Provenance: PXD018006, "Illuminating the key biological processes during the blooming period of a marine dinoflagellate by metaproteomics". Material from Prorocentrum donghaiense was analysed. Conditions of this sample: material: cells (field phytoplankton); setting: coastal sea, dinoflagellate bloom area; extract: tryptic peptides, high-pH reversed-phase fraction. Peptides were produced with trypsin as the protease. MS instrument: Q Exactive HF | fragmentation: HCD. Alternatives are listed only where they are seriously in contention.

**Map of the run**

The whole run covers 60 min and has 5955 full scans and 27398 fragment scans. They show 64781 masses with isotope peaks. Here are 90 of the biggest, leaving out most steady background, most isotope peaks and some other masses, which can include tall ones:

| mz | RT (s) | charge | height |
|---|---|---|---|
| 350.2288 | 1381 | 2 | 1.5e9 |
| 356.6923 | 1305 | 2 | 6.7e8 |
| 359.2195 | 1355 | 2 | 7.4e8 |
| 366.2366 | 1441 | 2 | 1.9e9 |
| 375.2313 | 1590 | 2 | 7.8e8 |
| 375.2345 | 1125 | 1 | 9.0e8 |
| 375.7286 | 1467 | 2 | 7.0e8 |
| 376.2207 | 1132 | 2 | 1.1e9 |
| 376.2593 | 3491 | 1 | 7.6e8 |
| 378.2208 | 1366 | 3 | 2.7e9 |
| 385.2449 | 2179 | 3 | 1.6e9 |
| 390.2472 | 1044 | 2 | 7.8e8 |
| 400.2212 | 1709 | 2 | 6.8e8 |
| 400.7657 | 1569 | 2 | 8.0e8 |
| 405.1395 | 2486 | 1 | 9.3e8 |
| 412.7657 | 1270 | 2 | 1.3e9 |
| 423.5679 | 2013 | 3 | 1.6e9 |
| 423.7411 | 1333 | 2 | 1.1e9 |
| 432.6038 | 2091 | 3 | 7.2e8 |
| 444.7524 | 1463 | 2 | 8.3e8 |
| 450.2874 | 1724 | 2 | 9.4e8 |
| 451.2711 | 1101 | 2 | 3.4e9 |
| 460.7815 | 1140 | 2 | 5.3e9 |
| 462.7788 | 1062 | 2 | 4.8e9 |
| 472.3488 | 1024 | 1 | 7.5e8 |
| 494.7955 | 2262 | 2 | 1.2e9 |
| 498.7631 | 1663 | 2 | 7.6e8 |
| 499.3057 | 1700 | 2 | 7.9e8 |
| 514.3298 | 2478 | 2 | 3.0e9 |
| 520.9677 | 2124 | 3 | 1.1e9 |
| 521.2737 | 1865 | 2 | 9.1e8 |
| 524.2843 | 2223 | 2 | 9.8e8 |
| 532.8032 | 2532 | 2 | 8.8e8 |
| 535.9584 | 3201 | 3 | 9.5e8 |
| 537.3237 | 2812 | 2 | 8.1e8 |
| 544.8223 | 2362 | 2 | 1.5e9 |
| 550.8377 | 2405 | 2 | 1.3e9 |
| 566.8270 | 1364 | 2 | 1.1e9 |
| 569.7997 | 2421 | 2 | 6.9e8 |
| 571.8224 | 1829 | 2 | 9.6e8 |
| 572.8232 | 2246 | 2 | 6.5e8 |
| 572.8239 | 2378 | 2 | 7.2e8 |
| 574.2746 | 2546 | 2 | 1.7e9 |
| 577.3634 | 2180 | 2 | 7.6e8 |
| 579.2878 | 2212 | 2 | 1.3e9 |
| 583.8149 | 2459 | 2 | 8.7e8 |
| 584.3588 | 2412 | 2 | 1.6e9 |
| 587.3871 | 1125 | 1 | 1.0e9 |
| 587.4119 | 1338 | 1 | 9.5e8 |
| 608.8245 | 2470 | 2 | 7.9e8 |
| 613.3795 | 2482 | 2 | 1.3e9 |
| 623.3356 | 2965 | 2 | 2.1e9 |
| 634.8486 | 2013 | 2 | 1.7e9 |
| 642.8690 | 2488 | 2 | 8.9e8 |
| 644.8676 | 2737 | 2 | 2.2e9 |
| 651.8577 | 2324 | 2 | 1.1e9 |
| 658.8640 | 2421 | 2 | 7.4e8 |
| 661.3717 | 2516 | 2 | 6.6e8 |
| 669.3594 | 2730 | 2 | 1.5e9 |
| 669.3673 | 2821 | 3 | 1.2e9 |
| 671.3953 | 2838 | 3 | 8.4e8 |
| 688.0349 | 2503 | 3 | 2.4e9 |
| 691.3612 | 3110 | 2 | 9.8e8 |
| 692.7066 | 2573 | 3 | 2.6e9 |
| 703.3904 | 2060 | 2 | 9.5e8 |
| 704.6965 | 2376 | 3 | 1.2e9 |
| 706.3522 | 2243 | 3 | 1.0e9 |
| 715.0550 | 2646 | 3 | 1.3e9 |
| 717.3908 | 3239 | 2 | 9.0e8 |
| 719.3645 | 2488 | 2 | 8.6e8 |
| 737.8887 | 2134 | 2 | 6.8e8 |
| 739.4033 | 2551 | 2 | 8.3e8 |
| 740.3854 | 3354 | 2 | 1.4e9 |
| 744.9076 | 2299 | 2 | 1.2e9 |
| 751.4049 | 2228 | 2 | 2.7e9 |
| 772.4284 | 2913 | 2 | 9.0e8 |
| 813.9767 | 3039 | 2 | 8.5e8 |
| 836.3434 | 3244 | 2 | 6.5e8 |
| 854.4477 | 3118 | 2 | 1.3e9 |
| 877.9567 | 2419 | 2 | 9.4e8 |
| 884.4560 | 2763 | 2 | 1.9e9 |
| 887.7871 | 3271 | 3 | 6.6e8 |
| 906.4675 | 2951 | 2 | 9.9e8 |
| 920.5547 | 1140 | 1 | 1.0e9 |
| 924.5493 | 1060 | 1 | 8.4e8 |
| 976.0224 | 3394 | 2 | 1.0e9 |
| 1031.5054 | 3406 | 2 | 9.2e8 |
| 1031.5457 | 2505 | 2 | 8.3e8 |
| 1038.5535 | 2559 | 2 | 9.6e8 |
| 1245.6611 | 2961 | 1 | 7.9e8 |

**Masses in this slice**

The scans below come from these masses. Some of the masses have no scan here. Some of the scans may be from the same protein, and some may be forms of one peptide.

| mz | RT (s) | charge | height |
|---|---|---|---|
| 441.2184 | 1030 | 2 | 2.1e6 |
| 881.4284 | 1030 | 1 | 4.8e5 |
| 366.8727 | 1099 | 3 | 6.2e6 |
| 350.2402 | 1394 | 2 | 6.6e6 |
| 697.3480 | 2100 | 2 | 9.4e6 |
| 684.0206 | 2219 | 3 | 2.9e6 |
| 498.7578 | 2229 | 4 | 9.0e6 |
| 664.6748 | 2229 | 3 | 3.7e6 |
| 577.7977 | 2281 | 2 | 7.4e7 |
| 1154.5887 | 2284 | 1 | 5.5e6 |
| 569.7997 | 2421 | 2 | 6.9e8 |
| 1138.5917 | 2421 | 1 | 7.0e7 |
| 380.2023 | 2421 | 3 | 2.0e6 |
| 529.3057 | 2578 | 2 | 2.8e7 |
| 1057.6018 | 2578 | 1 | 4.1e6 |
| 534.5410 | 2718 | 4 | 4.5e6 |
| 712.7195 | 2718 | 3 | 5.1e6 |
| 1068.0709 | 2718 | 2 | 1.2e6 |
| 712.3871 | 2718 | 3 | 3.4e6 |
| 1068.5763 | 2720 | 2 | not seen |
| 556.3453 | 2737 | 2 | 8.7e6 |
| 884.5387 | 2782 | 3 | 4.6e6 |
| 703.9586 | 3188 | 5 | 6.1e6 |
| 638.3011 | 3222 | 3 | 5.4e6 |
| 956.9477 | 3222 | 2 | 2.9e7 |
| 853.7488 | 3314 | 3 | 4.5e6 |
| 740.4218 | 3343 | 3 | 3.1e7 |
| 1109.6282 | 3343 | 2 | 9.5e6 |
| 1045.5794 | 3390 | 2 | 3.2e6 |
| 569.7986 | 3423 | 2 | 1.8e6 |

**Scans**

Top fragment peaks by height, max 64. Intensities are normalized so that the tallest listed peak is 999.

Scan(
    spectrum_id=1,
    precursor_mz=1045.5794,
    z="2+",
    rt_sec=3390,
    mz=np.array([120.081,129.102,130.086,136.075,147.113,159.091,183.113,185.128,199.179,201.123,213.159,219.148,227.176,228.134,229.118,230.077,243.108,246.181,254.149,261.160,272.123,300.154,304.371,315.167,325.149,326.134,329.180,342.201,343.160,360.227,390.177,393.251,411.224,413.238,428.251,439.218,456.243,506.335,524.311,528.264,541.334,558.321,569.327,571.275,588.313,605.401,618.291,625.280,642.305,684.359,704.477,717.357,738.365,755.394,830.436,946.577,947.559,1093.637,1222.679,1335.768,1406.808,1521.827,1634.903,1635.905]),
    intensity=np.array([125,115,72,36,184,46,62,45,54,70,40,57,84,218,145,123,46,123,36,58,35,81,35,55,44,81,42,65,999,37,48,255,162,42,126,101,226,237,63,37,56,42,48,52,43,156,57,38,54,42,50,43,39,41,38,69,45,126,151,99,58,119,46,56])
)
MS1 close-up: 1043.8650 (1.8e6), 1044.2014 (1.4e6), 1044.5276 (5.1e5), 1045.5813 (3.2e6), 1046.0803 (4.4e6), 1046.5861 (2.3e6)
Proposed peptides:
- LNDLLDALEFNQVVIFVK, 99%
Protein: RNA helicase (PCOR1329_LOCUS81973, A0ABN9Y2S5, Prorocentrum cordatum)
Assignments: 147.113 [y1], 246.181 [y2], 393.251 [y3], 506.335 [y4], 605.401 [y5], 704.477 [y6], 946.577 [y8], 1093.637 [y9], 1222.679 [y10], 1335.768 [y11], 1406.808 [y12], 1521.827 [y13], 1634.903 [y14], 228.134 [b2], 343.160 [b3], 456.243 [b4], 569.327 [b5], 684.359 [b6], 755.394 [b7], 129.102 [y1-H2O], 130.086 [y1-NH3], 325.149 [b3-H2O], 326.134 [b3-NH3], 439.218 [b4-NH3], 738.365 [b7-NH3], 315.167 [a3], 428.251 [a4], 541.334 [a5], 185.128 [internal AL], 199.179 [internal LL-CO], 201.123 [internal DL-CO], 213.159 [internal VI], 227.176 [internal LL], 229.118 [internal DL], 230.077 [internal ND], 243.108 [internal NQ], 261.160 [internal IF], 300.154 [internal LDA], 342.201 [internal DLL], 360.227 [internal VIF], 390.177 [internal FNQ], 413.238 [internal LLDA], 120.081 [F immonium], 1635.905 [y14 13C]

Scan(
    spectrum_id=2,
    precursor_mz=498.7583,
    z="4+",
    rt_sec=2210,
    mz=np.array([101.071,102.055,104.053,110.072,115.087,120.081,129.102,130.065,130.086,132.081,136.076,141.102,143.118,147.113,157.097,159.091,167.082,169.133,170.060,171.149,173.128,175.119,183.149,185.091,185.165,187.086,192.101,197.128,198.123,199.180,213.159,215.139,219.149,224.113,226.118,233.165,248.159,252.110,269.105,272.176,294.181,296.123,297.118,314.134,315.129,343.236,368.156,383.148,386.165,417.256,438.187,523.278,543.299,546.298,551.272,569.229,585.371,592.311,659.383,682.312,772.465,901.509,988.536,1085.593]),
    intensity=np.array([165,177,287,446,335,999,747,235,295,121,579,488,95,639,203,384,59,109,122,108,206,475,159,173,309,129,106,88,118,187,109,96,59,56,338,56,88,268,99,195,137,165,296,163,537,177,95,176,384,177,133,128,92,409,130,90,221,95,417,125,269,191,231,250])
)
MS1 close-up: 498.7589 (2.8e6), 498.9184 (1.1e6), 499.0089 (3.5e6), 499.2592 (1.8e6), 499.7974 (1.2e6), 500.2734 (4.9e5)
Proposed peptides:
- LWNHMPQPSELLENKR, 99%
Protein: Eukaryotic translation initiation factor 4E (PCOR1329_LOCUS41803, A0ABN9TS45, Prorocentrum cordatum)
Assignments: 175.119 [y1], 417.256 [y3], 546.298 [y4], 659.383 [y5], 772.465 [y6], 901.509 [y7], 988.536 [y8], 1085.593 [y9], 543.299 [y9++], 551.272 [b4], 682.312 [b5], 272.176 [a2], 523.278 [a4], 296.123 [internal PSE-H2O], 314.134 [internal PSE], 383.148 [internal NHM], 438.187 [internal WNH], 569.229 [internal WNHM], 101.071 [Q immonium], 102.055 [E immonium], 104.053 [M immonium], 110.072 [H immonium], 159.091 [W immonium]

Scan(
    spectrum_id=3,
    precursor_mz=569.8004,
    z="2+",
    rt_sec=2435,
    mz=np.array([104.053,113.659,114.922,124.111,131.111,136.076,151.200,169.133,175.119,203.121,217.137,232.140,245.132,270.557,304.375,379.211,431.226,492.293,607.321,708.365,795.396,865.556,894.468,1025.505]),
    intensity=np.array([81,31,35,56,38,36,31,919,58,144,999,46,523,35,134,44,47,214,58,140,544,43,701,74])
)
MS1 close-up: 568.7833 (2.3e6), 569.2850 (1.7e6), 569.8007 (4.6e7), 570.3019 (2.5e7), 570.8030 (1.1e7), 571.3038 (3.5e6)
Proposed peptides:
- IMVSTDLFGR, 99%
Protein: RNA helicase (PCOR1329_LOCUS81973, A0ABN9Y2S5, Prorocentrum cordatum)
Assignments: 175.119 [y1], 232.140 [y2], 379.211 [y3], 492.293 [y4], 607.321 [y5], 708.365 [y6], 795.396 [y7], 894.468 [y8], 1025.505 [y9], 245.132 [b2], 431.226 [b4], 217.137 [a2], 104.053 [M immonium]

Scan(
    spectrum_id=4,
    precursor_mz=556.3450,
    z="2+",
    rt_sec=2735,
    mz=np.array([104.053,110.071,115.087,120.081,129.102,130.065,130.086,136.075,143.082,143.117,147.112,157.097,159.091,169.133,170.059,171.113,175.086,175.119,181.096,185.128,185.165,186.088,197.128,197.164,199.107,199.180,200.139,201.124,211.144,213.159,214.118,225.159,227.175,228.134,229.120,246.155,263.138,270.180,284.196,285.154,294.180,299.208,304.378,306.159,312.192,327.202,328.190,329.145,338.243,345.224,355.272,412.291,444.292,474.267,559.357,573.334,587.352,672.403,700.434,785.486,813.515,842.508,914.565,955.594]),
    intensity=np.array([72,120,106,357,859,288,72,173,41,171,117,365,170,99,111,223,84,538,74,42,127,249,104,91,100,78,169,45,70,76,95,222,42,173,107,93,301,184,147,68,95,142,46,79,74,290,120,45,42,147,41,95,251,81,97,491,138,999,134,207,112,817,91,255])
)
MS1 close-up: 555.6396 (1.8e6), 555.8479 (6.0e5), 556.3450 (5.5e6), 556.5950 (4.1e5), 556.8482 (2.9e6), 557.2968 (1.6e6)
Proposed peptides:
- GVLGIVEVVAR, 99%
Protein: RRM domain-containing protein (PCOR1329_LOCUS20317, A0ABN9RFN8, Prorocentrum cordatum)
Assignments: 175.119 [y1], 246.155 [y2], 345.224 [y3], 444.292 [y4], 573.334 [y5], 672.403 [y6], 785.486 [y7], 842.508 [y8], 955.594 [y9], 157.097 [b2], 270.180 [b3], 327.202 [b4], 328.190 [y6-NH3++], 129.102 [a2], 299.208 [a4], 143.117 [internal LG-CO], 171.113 [internal LG], 185.165 [internal VL-CO], 201.124 [internal VE-CO], 213.159 [internal VL], 229.120 [internal VE], 284.196 [internal LGI]

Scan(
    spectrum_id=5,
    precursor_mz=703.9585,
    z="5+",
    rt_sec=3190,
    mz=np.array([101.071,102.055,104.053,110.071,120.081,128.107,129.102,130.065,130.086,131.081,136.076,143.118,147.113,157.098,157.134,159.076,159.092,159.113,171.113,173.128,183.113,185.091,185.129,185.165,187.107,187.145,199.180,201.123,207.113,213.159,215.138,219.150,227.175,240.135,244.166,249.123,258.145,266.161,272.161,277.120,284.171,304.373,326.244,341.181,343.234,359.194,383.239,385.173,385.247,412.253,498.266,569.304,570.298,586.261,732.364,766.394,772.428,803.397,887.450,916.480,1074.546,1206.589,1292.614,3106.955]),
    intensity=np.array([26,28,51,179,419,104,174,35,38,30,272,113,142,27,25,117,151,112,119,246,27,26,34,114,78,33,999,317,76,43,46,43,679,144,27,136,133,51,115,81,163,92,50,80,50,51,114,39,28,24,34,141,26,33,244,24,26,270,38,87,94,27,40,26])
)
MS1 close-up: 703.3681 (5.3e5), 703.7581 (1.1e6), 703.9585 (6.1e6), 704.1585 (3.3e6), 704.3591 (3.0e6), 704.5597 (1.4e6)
Proposed peptides:
- LLITGIAP[Oxidation]GTDWQELKDHFASMGTIAYADVHK as its M+1 isotope, 60%
- LLITGIAPGTDW[Oxidation]QELKDHFASMGTIAYADVHK as its M+1 isotope, 10%
- LLITGIAPGTDWQELKDHFASM[Oxidation]GTIAYADVHK as its M+1 isotope, 10%
- LLITGIAPGTDWQELKDH[Oxidation]FASMGTIAYADVHK as its M+1 isotope, 5%
Protein: RRM domain-containing protein (PCOR1329_LOCUS31223, A0ABN9SPA7, Prorocentrum cordatum)
Assignments (top candidate): 147.113 [y1], 284.171 [y2], 383.239 [y3], 498.266 [y4], 569.304 [y5], 732.364 [y6], 803.397 [y7], 916.480 [y8], 1074.546 [y10], 1292.614 [y12], 227.175 [b2], 129.102 [y1-H2O], 130.086 [y1-NH3], 266.161 [y2-H2O], 199.180 [a2], 131.081 [internal TG-CO], 143.118 [internal GI-CO], 157.098 [internal AP[Oxidation]-CO], 157.134 [internal IA-CO], 159.076 [internal TG], 171.113 [internal GI], 185.091 [internal AP[Oxidation]], 185.129 [internal IA], 187.145 [internal IT-CO], 215.138 [internal IT], 272.161 [internal ITG], 101.071 [Q immonium], 102.055 [E immonium], 104.053 [M immonium], 110.071 [H immonium], 120.081 [F immonium], 136.076 [Y immonium], 159.092 [W immonium]

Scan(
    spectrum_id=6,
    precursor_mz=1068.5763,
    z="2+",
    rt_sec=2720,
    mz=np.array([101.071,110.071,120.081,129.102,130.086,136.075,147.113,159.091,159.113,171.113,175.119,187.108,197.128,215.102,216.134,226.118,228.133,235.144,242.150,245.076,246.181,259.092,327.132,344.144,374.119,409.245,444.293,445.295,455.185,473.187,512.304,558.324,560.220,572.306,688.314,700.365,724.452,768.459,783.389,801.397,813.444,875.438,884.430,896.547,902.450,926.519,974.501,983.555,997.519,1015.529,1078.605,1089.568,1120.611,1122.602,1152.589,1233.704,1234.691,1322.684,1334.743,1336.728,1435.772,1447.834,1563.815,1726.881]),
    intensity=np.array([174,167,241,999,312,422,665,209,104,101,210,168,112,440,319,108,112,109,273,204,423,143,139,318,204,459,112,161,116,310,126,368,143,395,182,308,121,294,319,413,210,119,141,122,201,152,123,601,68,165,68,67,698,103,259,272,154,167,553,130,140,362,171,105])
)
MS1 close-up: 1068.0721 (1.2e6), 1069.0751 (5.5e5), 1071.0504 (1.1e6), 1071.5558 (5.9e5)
Proposed peptides:
- VDEESKLTLHGLLQYYVK as its M+1 isotope, 99%
Protein: RNA helicase (PCOR1329_LOCUS81973, A0ABN9Y2S5, Prorocentrum cordatum)
Assignments: 147.113 [y1], 246.181 [y2], 409.245 [y3], 572.306 [y4], 700.365 [y5], 813.444 [y6], 983.555 [y8], 1120.611 [y9], 1233.704 [y10], 1334.743 [y11], 1447.834 [y12], 215.102 [b2], 344.144 [b3], 473.187 [b4], 560.220 [b5], 688.314 [b6], 801.397 [b7], 902.450 [b8], 1015.529 [b9], 1152.589 [b10], 1322.684 [b12], 1435.772 [b13], 1726.881 [b15], 129.102 [y1-H2O], 130.086 [y1-NH3], 783.389 [b7-H2O], 884.430 [b8-H2O], 997.519 [b9-H2O], 187.108 [a2], 171.113 [internal GL], 216.134 [internal SK], 242.150 [internal LQ], 245.076 [internal DE], 259.092 [internal EE], 327.132 [internal YY], 374.119 [internal DEE], 101.071 [Q immonium], 110.071 [H immonium], 136.075 [Y immonium]

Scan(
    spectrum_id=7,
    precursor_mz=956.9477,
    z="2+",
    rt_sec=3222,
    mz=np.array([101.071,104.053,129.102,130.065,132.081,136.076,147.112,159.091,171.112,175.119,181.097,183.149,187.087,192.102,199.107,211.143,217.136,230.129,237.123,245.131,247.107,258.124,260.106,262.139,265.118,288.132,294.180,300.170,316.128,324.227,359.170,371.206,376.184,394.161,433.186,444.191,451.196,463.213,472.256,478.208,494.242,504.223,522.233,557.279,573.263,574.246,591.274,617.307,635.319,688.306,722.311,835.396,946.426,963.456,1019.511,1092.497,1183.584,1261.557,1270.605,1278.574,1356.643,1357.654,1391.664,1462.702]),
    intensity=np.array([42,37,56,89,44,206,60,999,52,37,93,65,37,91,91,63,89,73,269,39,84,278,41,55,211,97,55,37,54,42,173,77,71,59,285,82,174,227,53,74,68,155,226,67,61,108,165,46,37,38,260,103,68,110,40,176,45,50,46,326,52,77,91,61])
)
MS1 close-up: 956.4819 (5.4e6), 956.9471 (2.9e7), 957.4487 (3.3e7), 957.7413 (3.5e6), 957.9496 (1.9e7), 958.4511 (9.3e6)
Proposed peptides:
- YTWAIWEQIMQSNDK, 99%
Protein: Eukaryotic translation initiation factor 4E (PCOR1329_LOCUS41803, A0ABN9TS45, Prorocentrum cordatum)
Assignments: 147.112 [y1], 262.139 [y2], 376.184 [y3], 463.213 [y4], 591.274 [y5], 722.311 [y6], 835.396 [y7], 963.456 [y8], 1092.497 [y9], 1278.574 [y10], 1391.664 [y11], 1462.702 [y12], 265.118 [b2], 451.196 [b3], 522.233 [b4], 635.319 [b5], 129.102 [y1-H2O], 573.263 [y5-H2O], 574.246 [y5-NH3], 946.426 [y8-NH3], 1261.557 [y10-NH3], 247.107 [b2-H2O], 433.186 [b3-H2O], 504.223 [b4-H2O], 617.307 [b5-H2O], 237.123 [a2], 494.242 [a4], 217.136 [internal IM-CO], 230.129 [internal WA-CO], 245.131 [internal IM], 258.124 [internal WA], 260.106 [internal MQ], 288.132 [internal TW], 300.170 [internal IW], 316.128 [internal WE], 359.170 [internal TWA], 371.206 [internal WAI], 472.256 [internal TWAI], 101.071 [Q immonium], 104.053 [M immonium], 136.076 [Y immonium], 159.091 [W immonium]

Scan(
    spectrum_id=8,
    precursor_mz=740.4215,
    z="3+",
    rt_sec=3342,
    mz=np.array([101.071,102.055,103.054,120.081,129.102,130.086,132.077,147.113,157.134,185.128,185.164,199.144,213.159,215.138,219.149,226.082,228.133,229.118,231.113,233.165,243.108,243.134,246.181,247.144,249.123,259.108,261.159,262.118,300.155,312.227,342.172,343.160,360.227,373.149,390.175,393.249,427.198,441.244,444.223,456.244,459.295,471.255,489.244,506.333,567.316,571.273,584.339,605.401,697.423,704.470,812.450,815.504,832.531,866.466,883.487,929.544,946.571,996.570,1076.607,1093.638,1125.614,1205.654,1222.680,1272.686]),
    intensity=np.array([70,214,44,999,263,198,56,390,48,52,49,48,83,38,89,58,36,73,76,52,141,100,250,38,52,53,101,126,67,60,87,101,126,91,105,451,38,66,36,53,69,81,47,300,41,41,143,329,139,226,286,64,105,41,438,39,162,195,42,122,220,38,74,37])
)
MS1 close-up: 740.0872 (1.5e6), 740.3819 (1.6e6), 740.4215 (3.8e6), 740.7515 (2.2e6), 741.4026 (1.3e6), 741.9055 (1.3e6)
Proposed peptides:
- KLNDLLDALEFNQVVIFVK as its M+1 isotope, 99%
Protein: RNA helicase (PCOR1329_LOCUS81973, A0ABN9Y2S5, Prorocentrum cordatum)
Assignments: 147.113 [y1], 246.181 [y2], 393.249 [y3], 506.333 [y4], 605.401 [y5], 704.470 [y6], 832.531 [y7], 946.571 [y8], 1093.638 [y9], 1222.680 [y10], 471.255 [b4], 584.339 [b5], 697.423 [b6], 812.450 [b7], 883.487 [b8], 996.570 [b9], 1125.614 [b10], 1272.686 [b11], 129.102 [y1-H2O], 130.086 [y1-NH3], 815.504 [y7-NH3], 929.544 [y8-NH3], 1076.607 [y9-NH3], 1205.654 [y10-NH3], 567.316 [b5-NH3], 866.466 [b8-NH3], 157.134 [internal AL-CO], 185.128 [internal AL], 185.164 [internal VI-CO], 199.144 [internal VV], 213.159 [internal VI], 215.138 [internal LE-CO], 219.149 [internal FV-CO], 228.133 [internal LN], 229.118 [internal DL], 233.165 [internal IF-CO], 243.108 [internal NQ], 243.134 [internal LE], 247.144 [internal FV], 261.159 [internal IF], 262.118 [internal FN], 300.155 [internal LDA], 312.227 [internal VVI], 343.160 [internal LND], 360.227 [internal VIF], 390.175 [internal FNQ], 441.244 [internal NQVV], 456.244 [internal LNDL], 459.295 [internal VVIF], 489.244 [internal FNQV], 101.071 [Q immonium], 102.055 [E immonium], 120.081 [F immonium]

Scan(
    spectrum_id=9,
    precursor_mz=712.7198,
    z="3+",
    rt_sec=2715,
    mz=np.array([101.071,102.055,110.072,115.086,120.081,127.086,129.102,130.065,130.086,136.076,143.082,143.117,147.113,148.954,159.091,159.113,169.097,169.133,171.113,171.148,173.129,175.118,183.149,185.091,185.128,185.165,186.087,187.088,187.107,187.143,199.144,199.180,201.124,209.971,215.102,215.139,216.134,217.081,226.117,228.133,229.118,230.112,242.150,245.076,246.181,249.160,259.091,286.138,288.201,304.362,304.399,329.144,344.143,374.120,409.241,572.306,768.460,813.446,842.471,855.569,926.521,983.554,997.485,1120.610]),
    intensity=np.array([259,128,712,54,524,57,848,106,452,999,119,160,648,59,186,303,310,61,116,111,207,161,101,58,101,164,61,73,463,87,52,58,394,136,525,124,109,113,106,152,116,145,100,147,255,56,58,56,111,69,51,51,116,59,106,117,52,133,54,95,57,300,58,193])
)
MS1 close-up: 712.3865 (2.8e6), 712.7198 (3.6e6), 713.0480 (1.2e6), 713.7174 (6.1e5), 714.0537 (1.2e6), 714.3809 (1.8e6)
Proposed peptides:
- VDEESKLTLHGLLQYYVK as its M+1 isotope, 99%
Protein: RNA helicase (PCOR1329_LOCUS81973, A0ABN9Y2S5, Prorocentrum cordatum)
Assignments: 147.113 [y1], 246.181 [y2], 409.241 [y3], 572.306 [y4], 813.446 [y6], 926.521 [y7], 983.554 [y8], 1120.610 [y9], 215.102 [b2], 344.143 [b3], 129.102 [y1-H2O], 130.086 [y1-NH3], 187.107 [a2], 143.117 [internal GL-CO], 171.113 [internal GL], 187.143 [internal LT-CO], 215.139 [internal LT], 216.134 [internal SK], 217.081 [internal ES], 242.150 [internal LQ], 245.076 [internal DE], 259.091 [internal EE], 374.120 [internal DEE], 101.071 [Q immonium], 102.055 [E immonium], 110.072 [H immonium], 136.076 [Y immonium]

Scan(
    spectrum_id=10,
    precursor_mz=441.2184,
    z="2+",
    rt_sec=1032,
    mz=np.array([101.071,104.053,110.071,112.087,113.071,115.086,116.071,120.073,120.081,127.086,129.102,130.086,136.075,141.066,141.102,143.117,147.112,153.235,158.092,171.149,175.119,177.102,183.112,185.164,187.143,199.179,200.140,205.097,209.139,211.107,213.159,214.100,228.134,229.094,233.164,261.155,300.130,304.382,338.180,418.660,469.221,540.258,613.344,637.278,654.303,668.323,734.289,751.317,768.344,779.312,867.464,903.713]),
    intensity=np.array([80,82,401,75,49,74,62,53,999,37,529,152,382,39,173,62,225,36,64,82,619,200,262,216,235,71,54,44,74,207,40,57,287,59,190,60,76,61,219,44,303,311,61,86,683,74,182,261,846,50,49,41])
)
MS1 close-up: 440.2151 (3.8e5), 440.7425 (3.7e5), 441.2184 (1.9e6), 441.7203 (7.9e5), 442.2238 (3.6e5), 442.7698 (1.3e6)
Proposed peptides:
- INNAMYR, 99%
Protein: Photosystem II 12 kDa extrinsic protein (PCOR1329_LOCUS36418, A0ABN9T7R1, Prorocentrum cordatum)
Assignments: 175.119 [y1], 338.180 [y2], 469.221 [y3], 540.258 [y4], 654.303 [y5], 768.344 [y6], 228.134 [b2], 158.092 [y1-NH3], 637.278 [y5-NH3], 751.317 [y6-NH3], 211.107 [b2-NH3], 200.140 [a2], 229.094 [internal NN], 300.130 [internal NNA], 104.053 [M immonium], 112.087 [R-NH3 immonium], 136.075 [Y immonium]

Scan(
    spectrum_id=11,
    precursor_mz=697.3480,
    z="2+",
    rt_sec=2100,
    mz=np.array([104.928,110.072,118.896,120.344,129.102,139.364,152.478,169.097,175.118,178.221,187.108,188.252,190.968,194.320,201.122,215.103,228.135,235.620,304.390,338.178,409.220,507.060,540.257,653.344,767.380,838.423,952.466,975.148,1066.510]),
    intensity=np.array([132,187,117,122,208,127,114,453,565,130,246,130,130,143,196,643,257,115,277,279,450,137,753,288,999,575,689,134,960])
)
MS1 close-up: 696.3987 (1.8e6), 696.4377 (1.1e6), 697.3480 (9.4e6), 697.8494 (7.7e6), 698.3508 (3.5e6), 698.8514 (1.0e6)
Proposed peptides:
- VDINNANIMAYR, 99%
Protein: Photosystem II 12 kDa extrinsic protein (PCOR1329_LOCUS36418, A0ABN9T7R1, Prorocentrum cordatum)
Assignments: 175.118 [y1], 338.178 [y2], 409.220 [y3], 540.257 [y4], 653.344 [y5], 767.380 [y6], 838.423 [y7], 952.466 [y8], 1066.510 [y9], 215.103 [b2], 187.108 [a2], 228.135 [internal IN]

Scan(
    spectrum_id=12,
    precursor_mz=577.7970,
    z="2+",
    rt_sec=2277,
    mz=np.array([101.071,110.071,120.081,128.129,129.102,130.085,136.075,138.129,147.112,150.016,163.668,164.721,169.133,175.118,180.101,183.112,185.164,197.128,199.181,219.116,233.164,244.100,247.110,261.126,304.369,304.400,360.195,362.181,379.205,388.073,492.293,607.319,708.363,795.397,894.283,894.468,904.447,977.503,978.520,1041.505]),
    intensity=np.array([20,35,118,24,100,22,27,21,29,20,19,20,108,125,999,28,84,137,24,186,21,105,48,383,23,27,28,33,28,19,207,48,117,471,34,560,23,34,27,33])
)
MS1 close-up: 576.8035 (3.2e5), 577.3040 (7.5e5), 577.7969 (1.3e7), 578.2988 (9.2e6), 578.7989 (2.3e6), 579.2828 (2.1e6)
Relative to scan 3, this peptide measures about 15.99 Da heavier. Shared peaks include scan 3's y1, y3, y4, y5, y6, y7 and y8. Moved by the same mass: scan 3's b2 to 261.126, y9 to 1041.505.
Proposed peptides:
- IM[Oxidation]VSTDLFGR, 99%
Protein: RNA helicase (PCOR1329_LOCUS81973, A0ABN9Y2S5, Prorocentrum cordatum)
Assignments: 175.118 [y1], 379.205 [y3], 492.293 [y4], 607.319 [y5], 708.363 [y6], 795.397 [y7], 894.468 [y8], 1041.505 [y9], 261.126 [b2], 360.195 [b3], 362.181 [y3-NH3], 977.503 [y9-CH4SO], 197.128 [b2-CH4SO], 219.116 [internal M[Oxidation]V-CO], 247.110 [internal M[Oxidation]V], 120.081 [F immonium]

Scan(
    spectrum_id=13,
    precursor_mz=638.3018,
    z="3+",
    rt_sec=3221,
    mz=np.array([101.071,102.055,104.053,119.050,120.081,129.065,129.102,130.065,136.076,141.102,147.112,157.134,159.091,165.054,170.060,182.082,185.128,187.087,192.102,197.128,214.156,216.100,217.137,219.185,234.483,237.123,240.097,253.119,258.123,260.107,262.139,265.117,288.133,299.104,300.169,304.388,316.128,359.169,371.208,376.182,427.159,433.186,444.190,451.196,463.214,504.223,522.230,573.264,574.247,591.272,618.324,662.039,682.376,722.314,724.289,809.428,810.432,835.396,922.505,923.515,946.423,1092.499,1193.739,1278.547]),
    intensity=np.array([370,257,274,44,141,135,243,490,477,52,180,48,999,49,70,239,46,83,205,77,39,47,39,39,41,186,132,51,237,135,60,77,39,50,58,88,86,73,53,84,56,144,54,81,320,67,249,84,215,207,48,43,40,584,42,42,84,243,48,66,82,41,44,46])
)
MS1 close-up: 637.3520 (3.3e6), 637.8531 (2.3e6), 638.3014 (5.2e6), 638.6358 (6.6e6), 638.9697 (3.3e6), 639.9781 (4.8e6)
Same neutral mass as scan 7, in a different charge state and at about the same time. The peaks in common include scan 7's y1, y2, y3, y4, y5, y6, y7 and y9.
Proposed peptides:
- YTWAIWEQIMQSNDK, 99%
Protein: Eukaryotic translation initiation factor 4E (PCOR1329_LOCUS41803, A0ABN9TS45, Prorocentrum cordatum)
Assignments: 147.112 [y1], 262.139 [y2], 376.182 [y3], 463.214 [y4], 591.272 [y5], 722.314 [y6], 835.396 [y7], 1092.499 [y9], 265.117 [b2], 451.196 [b3], 522.230 [b4], 129.102 [y1-H2O], 573.264 [y5-H2O], 574.247 [y5-NH3], 946.423 [y8-NH3], 433.186 [b3-H2O], 504.223 [b4-H2O], 237.123 [a2], 157.134 [internal AI-CO], 185.128 [internal AI], 258.123 [internal WA], 260.107 [internal MQ], 288.133 [internal TW], 300.169 [internal IW], 316.128 [internal WE], 359.169 [internal TWA], 371.208 [internal WAI], 444.190 [internal WEQ], 101.071 [Q immonium], 102.055 [E immonium], 104.053 [M immonium], 136.076 [Y immonium], 159.091 [W immonium]

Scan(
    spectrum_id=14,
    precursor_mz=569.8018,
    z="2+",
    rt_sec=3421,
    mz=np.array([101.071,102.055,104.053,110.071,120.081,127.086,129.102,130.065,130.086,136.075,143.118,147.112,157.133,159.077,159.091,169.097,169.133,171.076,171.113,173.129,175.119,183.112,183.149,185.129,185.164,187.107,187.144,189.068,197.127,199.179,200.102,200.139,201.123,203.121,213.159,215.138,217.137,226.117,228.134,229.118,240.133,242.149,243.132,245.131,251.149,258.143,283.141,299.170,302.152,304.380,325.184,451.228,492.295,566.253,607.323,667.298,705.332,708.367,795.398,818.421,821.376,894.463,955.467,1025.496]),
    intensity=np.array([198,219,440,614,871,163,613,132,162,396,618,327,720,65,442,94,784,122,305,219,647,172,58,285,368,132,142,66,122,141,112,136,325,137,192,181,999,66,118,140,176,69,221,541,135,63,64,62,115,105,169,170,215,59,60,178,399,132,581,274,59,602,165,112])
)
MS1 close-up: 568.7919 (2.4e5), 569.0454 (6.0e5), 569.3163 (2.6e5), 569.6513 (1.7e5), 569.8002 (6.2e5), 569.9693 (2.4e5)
Same precursor as scan 3, but 16 min later. The peaks in common include scan 3's b2, y1, y4, y5, y6, y7, y8 and y9.
Proposed peptides:
- IMVSTDLFGR, 99%
Protein: RNA helicase (PCOR1329_LOCUS81973, A0ABN9Y2S5, Prorocentrum cordatum)
Assignments: 175.119 [y1], 492.295 [y4], 607.323 [y5], 708.367 [y6], 795.398 [y7], 894.463 [y8], 1025.496 [y9], 245.131 [b2], 217.137 [a2], 104.053 [M immonium], 120.081 [F immonium]

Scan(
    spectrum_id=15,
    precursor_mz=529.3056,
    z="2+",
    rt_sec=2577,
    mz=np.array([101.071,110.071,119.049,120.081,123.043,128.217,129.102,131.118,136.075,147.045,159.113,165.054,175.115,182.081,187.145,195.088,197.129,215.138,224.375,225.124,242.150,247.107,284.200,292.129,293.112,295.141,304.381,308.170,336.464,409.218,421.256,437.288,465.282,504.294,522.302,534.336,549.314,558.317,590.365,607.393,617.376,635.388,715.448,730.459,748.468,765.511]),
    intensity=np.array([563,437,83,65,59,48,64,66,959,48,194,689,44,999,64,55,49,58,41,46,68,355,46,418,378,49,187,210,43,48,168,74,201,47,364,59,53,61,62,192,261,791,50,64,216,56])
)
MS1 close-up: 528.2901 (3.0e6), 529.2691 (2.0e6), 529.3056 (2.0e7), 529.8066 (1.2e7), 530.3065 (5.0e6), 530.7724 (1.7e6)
Proposed peptides:
- LTLHGLLQY, 99%
Protein: RNA helicase (PCOR1329_LOCUS81973, A0ABN9Y2S5, Prorocentrum cordatum)
Assignments: 182.081 [y1], 215.138 [b2], 465.282 [b4], 522.302 [b5], 635.388 [b6], 748.468 [b7], 292.129 [y2-H2O], 293.112 [y2-NH3], 197.129 [b2-H2O], 504.294 [b5-H2O], 617.376 [b6-H2O], 730.459 [b7-H2O], 187.145 [a2], 437.288 [a4], 607.393 [a6], 195.088 [internal HG], 242.150 [internal LQ], 308.170 [internal LHG], 409.218 [internal TLHG], 421.256 [internal LHGL], 101.071 [Q immonium], 110.071 [H immonium], 136.075 [Y immonium]

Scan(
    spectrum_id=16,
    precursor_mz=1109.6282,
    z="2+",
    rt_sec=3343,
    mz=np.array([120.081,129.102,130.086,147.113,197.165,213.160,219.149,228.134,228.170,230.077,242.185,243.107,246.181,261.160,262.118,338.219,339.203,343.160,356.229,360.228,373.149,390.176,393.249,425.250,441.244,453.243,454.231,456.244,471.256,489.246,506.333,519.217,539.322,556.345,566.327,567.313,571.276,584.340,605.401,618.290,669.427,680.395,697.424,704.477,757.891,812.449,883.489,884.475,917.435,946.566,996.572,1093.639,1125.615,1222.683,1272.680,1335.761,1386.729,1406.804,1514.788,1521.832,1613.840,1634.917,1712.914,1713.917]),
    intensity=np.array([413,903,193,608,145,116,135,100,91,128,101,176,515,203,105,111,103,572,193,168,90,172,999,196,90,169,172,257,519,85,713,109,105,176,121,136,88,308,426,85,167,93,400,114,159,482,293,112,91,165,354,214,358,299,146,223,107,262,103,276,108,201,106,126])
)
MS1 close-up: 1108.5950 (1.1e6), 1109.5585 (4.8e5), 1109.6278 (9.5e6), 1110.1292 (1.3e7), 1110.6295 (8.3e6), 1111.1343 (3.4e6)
Relative to scan 1, this peptide measures about 128.10 Da heavier. Shared peaks include scan 1's y6, y8, y9, y10, y11, y12, y13 and y14. Shifted by that mass: scan 1's b2 to 356.229 (b3 here), b3 to 471.256 (b4 here), b4 to 584.340 (b5 here), b5 to 697.424 (b6 here), b6 to 812.449 (b7 here).
Proposed peptides:
- KLNDLLDALEFNQVVIFVK, 99%
Protein: RNA helicase (PCOR1329_LOCUS81973, A0ABN9Y2S5, Prorocentrum cordatum)
Assignments: 147.113 [y1], 246.181 [y2], 393.249 [y3], 506.333 [y4], 605.401 [y5], 704.477 [y6], 946.566 [y8], 1093.639 [y9], 1222.683 [y10], 1335.761 [y11], 1406.804 [y12], 1521.832 [y13], 1634.917 [y14], 242.185 [b2], 356.229 [b3], 471.256 [b4], 584.340 [b5], 697.424 [b6], 812.449 [b7], 883.489 [b8], 996.572 [b9], 1125.615 [b10], 1272.680 [b11], 1386.729 [b12], 1514.788 [b13], 757.891 [b13++], 1613.840 [b14], 1712.914 [b15], 129.102 [y1-H2O], 130.086 [y1-NH3], 228.170 [y2-H2O], 338.219 [b3-H2O], 339.203 [b3-NH3], 453.243 [b4-H2O], 454.231 [b4-NH3], 566.327 [b5-H2O], 567.313 [b5-NH3], 680.395 [b6-NH3], 556.345 [a5], 669.427 [a6], 213.160 [internal VI], 228.134 [internal LN], 230.077 [internal ND], 243.107 [internal NQ], 261.160 [internal IF], 262.118 [internal FN], 343.160 [internal LND], 360.228 [internal VIF], 390.176 [internal FNQ], 441.244 [internal NQVV], 456.244 [internal LNDL], 489.246 [internal FNQV], 519.217 [internal EFNQ], 120.081 [F immonium], 1713.917 [b15 13C]

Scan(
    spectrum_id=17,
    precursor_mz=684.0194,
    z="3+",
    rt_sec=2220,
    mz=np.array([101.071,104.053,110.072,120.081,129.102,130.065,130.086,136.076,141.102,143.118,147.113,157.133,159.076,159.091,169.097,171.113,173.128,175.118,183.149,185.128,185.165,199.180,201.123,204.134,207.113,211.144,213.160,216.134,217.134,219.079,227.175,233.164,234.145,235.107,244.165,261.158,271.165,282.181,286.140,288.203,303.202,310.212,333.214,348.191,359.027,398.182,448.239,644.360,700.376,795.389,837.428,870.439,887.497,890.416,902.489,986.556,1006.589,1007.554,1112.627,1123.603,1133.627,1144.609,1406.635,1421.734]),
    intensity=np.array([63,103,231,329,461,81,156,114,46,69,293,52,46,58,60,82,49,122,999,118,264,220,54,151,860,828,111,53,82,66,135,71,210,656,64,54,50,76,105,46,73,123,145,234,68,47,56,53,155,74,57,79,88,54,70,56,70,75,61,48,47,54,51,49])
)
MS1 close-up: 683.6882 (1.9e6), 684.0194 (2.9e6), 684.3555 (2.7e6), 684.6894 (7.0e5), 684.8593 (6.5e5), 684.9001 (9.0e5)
Proposed peptides:
- SFLLSADTAHAVHPNWVGK, 99%
Protein: aspartyl aminopeptidase (PCOR1329_LOCUS51664, A0ABN9UTY7, Prorocentrum cordatum)
Assignments: 147.113 [y1], 204.134 [y2], 303.202 [y3], 700.376 [y6], 837.428 [y7], 1144.609 [y10], 795.389 [y15++], 235.107 [b2], 348.191 [b3], 129.102 [y1-H2O], 130.086 [y1-NH3], 207.113 [a2], 398.182 [internal PNW], 110.072 [H immonium], 120.081 [F immonium], 159.091 [W immonium]

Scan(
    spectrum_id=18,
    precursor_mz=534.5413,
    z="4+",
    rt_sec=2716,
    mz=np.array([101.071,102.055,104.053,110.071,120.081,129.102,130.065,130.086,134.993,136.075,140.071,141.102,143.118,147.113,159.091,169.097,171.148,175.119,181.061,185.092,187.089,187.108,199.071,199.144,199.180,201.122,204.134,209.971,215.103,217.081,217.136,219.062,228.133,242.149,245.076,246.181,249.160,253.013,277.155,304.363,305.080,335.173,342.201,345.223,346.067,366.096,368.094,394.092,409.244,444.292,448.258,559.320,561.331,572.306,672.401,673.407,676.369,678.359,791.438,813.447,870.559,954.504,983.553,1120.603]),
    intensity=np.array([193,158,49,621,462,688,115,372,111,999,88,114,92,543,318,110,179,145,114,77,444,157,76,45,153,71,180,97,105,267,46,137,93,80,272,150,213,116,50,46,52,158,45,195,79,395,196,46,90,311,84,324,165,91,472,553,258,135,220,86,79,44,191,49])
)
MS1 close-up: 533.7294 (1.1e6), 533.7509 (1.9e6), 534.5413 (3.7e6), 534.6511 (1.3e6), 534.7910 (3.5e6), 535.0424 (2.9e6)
Proposed peptides:
- VDEESKLTLHGLLQYYVK, 90%
Protein: RNA helicase (PCOR1329_LOCUS81973, A0ABN9Y2S5, Prorocentrum cordatum)
Assignments: 147.113 [y1], 246.181 [y2], 409.244 [y3], 572.306 [y4], 813.447 [y6], 983.553 [y8], 1120.603 [y9], 215.103 [b2], 129.102 [y1-H2O], 130.086 [y1-NH3], 187.108 [a2], 101.071 [Q immonium], 102.055 [E immonium], 110.071 [H immonium], 136.075 [Y immonium]

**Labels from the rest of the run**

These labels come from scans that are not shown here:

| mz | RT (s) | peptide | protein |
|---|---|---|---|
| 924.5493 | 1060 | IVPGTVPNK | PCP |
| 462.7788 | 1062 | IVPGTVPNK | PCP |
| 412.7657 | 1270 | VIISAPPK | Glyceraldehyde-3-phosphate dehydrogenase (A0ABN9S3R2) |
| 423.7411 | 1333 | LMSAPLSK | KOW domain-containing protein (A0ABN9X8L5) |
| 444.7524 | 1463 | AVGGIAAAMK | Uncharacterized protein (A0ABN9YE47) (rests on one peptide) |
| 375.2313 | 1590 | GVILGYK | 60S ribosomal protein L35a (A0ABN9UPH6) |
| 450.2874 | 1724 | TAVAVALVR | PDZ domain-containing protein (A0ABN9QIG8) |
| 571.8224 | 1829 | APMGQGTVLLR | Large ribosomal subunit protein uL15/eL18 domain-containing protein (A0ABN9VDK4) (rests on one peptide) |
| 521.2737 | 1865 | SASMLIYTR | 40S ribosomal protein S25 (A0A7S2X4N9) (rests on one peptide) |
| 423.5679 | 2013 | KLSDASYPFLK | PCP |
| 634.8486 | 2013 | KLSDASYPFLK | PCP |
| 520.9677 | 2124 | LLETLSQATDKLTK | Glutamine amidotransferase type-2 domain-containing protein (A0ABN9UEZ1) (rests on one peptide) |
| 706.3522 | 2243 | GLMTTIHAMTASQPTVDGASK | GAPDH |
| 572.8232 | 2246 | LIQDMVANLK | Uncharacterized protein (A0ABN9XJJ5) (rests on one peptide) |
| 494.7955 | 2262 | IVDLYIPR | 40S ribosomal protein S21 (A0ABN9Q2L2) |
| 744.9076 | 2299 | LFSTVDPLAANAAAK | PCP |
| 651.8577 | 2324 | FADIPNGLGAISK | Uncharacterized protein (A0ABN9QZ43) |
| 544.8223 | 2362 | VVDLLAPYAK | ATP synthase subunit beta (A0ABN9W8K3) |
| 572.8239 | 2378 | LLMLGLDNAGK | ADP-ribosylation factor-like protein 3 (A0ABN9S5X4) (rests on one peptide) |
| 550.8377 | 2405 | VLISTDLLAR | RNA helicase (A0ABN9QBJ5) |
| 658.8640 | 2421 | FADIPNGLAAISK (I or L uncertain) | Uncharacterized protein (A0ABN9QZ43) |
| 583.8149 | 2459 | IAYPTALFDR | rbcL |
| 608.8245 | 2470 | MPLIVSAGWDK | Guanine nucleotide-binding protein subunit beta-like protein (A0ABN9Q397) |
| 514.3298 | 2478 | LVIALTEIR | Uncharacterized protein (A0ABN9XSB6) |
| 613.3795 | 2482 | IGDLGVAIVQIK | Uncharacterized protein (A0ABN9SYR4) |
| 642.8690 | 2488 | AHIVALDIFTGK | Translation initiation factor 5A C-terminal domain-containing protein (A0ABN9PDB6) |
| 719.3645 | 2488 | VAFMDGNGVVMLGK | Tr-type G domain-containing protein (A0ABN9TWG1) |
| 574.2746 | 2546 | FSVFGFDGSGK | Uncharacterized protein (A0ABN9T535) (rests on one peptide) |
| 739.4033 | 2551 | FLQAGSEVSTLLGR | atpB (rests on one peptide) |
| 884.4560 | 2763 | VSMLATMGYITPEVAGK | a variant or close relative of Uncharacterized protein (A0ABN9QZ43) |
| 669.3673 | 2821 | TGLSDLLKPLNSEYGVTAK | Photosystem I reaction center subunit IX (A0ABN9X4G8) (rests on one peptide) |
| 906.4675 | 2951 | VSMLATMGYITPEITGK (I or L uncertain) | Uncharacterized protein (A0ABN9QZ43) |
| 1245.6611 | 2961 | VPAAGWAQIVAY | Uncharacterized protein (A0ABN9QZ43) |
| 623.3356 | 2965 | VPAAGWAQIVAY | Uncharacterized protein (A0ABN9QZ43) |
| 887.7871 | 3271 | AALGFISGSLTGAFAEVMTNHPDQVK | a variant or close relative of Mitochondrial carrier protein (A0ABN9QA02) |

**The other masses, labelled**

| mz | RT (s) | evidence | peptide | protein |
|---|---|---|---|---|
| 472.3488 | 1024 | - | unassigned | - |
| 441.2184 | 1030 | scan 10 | INNAMYR | Photosystem II 12 kDa extrinsic protein (A0ABN9T7R1) |
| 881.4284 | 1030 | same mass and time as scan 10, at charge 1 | INNAMYR | Photosystem II 12 kDa extrinsic protein (A0ABN9T7R1) |
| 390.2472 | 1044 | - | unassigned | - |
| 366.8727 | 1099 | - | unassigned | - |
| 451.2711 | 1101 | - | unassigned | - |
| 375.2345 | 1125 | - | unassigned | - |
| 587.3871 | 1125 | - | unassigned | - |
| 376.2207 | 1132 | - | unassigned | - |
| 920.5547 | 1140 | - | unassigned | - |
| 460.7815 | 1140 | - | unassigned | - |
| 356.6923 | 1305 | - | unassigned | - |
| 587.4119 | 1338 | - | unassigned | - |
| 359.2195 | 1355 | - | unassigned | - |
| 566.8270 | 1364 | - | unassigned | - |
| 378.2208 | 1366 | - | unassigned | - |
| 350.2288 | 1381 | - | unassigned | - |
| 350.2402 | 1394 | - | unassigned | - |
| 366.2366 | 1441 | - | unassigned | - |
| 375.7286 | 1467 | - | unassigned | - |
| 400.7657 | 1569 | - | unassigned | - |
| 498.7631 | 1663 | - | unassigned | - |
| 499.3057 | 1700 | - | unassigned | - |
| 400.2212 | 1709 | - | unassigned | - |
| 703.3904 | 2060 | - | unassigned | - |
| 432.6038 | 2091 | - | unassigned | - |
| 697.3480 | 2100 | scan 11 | VDINNANIMAYR | Photosystem II 12 kDa extrinsic protein (A0ABN9T7R1) |
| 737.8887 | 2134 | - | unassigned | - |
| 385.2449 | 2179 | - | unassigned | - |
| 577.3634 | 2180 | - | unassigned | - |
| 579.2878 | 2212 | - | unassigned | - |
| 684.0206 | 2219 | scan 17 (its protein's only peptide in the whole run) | SFLLSADTAHAVHPNWVGK | aspartyl aminopeptidase (A0ABN9UTY7) (rests on one peptide) |
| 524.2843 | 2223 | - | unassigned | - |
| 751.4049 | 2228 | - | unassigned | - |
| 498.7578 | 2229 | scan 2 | LWNHMPQPSELLENKR | Eukaryotic translation initiation factor 4E (A0ABN9TS45) |
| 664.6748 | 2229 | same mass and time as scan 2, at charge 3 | LWNHMPQPSELLENKR | Eukaryotic translation initiation factor 4E (A0ABN9TS45) |
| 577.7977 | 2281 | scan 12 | IM[Oxidation]VSTDLFGR | RNA helicase (A0ABN9Y2S5) |
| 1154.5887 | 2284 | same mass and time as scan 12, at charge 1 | IM[Oxidation]VSTDLFGR | RNA helicase (A0ABN9Y2S5) |
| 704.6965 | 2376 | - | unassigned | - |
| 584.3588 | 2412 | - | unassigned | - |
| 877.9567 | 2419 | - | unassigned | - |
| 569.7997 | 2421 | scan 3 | IMVSTDLFGR | RNA helicase (A0ABN9Y2S5) |
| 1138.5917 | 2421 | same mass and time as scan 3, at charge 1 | IMVSTDLFGR | RNA helicase (A0ABN9Y2S5) |
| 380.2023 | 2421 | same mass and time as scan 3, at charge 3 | IMVSTDLFGR | RNA helicase (A0ABN9Y2S5) |
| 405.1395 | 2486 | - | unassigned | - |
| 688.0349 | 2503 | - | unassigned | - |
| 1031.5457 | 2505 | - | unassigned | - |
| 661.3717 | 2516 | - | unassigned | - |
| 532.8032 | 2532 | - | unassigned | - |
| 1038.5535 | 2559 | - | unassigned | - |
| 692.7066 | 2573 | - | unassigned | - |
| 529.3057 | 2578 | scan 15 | LTLHGLLQY | RNA helicase (A0ABN9Y2S5) |
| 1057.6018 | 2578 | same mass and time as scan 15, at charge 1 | LTLHGLLQY | RNA helicase (A0ABN9Y2S5) |
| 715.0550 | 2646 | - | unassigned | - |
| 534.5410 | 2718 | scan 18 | VDEESKLTLHGLLQYYVK | RNA helicase (A0ABN9Y2S5) |
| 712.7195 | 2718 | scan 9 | VDEESKLTLHGLLQYYVK as its M+1 isotope | RNA helicase (A0ABN9Y2S5) |
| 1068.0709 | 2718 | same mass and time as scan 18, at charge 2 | VDEESKLTLHGLLQYYVK | RNA helicase (A0ABN9Y2S5) |
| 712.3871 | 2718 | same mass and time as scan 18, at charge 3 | VDEESKLTLHGLLQYYVK | RNA helicase (A0ABN9Y2S5) |
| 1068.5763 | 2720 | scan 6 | VDEESKLTLHGLLQYYVK as its M+1 isotope | RNA helicase (A0ABN9Y2S5) |
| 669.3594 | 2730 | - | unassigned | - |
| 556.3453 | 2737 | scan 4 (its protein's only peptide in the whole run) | GVLGIVEVVAR | RRM domain-containing protein (A0ABN9RFN8) (rests on one peptide) |
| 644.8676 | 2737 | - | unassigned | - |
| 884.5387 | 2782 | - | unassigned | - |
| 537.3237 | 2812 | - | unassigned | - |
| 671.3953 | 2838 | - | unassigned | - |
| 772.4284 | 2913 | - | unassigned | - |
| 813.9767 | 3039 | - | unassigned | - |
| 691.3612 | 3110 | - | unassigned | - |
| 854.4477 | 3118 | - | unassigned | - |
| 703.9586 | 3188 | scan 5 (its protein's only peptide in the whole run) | LLITGIAP[Oxidation]GTDWQELKDHFASMGTIAYADVHK as its M+1 isotope (site uncertain) | RRM domain-containing protein (A0ABN9SPA7) (rests on one peptide) |
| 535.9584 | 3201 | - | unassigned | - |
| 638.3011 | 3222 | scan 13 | YTWAIWEQIMQSNDK | Eukaryotic translation initiation factor 4E (A0ABN9TS45) |
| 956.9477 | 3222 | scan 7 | YTWAIWEQIMQSNDK | Eukaryotic translation initiation factor 4E (A0ABN9TS45) |
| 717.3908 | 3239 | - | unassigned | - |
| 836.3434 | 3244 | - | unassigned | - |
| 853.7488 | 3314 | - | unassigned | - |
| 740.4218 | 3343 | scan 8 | KLNDLLDALEFNQVVIFVK as its M+1 isotope | RNA helicase (A0ABN9Y2S5) |
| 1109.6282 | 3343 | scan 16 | KLNDLLDALEFNQVVIFVK | RNA helicase (A0ABN9Y2S5) |
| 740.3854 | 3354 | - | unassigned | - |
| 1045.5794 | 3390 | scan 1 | LNDLLDALEFNQVVIFVK | RNA helicase (A0ABN9Y2S5) |
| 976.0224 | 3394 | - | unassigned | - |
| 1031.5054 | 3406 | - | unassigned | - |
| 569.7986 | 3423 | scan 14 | IMVSTDLFGR | RNA helicase (A0ABN9Y2S5) |
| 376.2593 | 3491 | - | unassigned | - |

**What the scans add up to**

- Scans 1, 3, 6, 8, 9, 12, 14, 15, 16 and 18: 5 peptides of RNA helicase (PCOR1329_LOCUS81973, A0ABN9Y2S5, Prorocentrum cordatum). These scans cover residues 244-261, 270-288 and 333-342 of its 419 residues.
- Scans 2, 7 and 13: 2 peptides of Eukaryotic translation initiation factor 4E (PCOR1329_LOCUS41803, A0ABN9TS45, Prorocentrum cordatum). These scans cover residues 37-51 and 74-89 of its 226 residues.
- Scans 10 and 11: 2 peptides of Photosystem II 12 kDa extrinsic protein (PCOR1329_LOCUS36418, A0ABN9T7R1, Prorocentrum cordatum). These scans cover residues 123-134 and 194-200 of its 402 residues.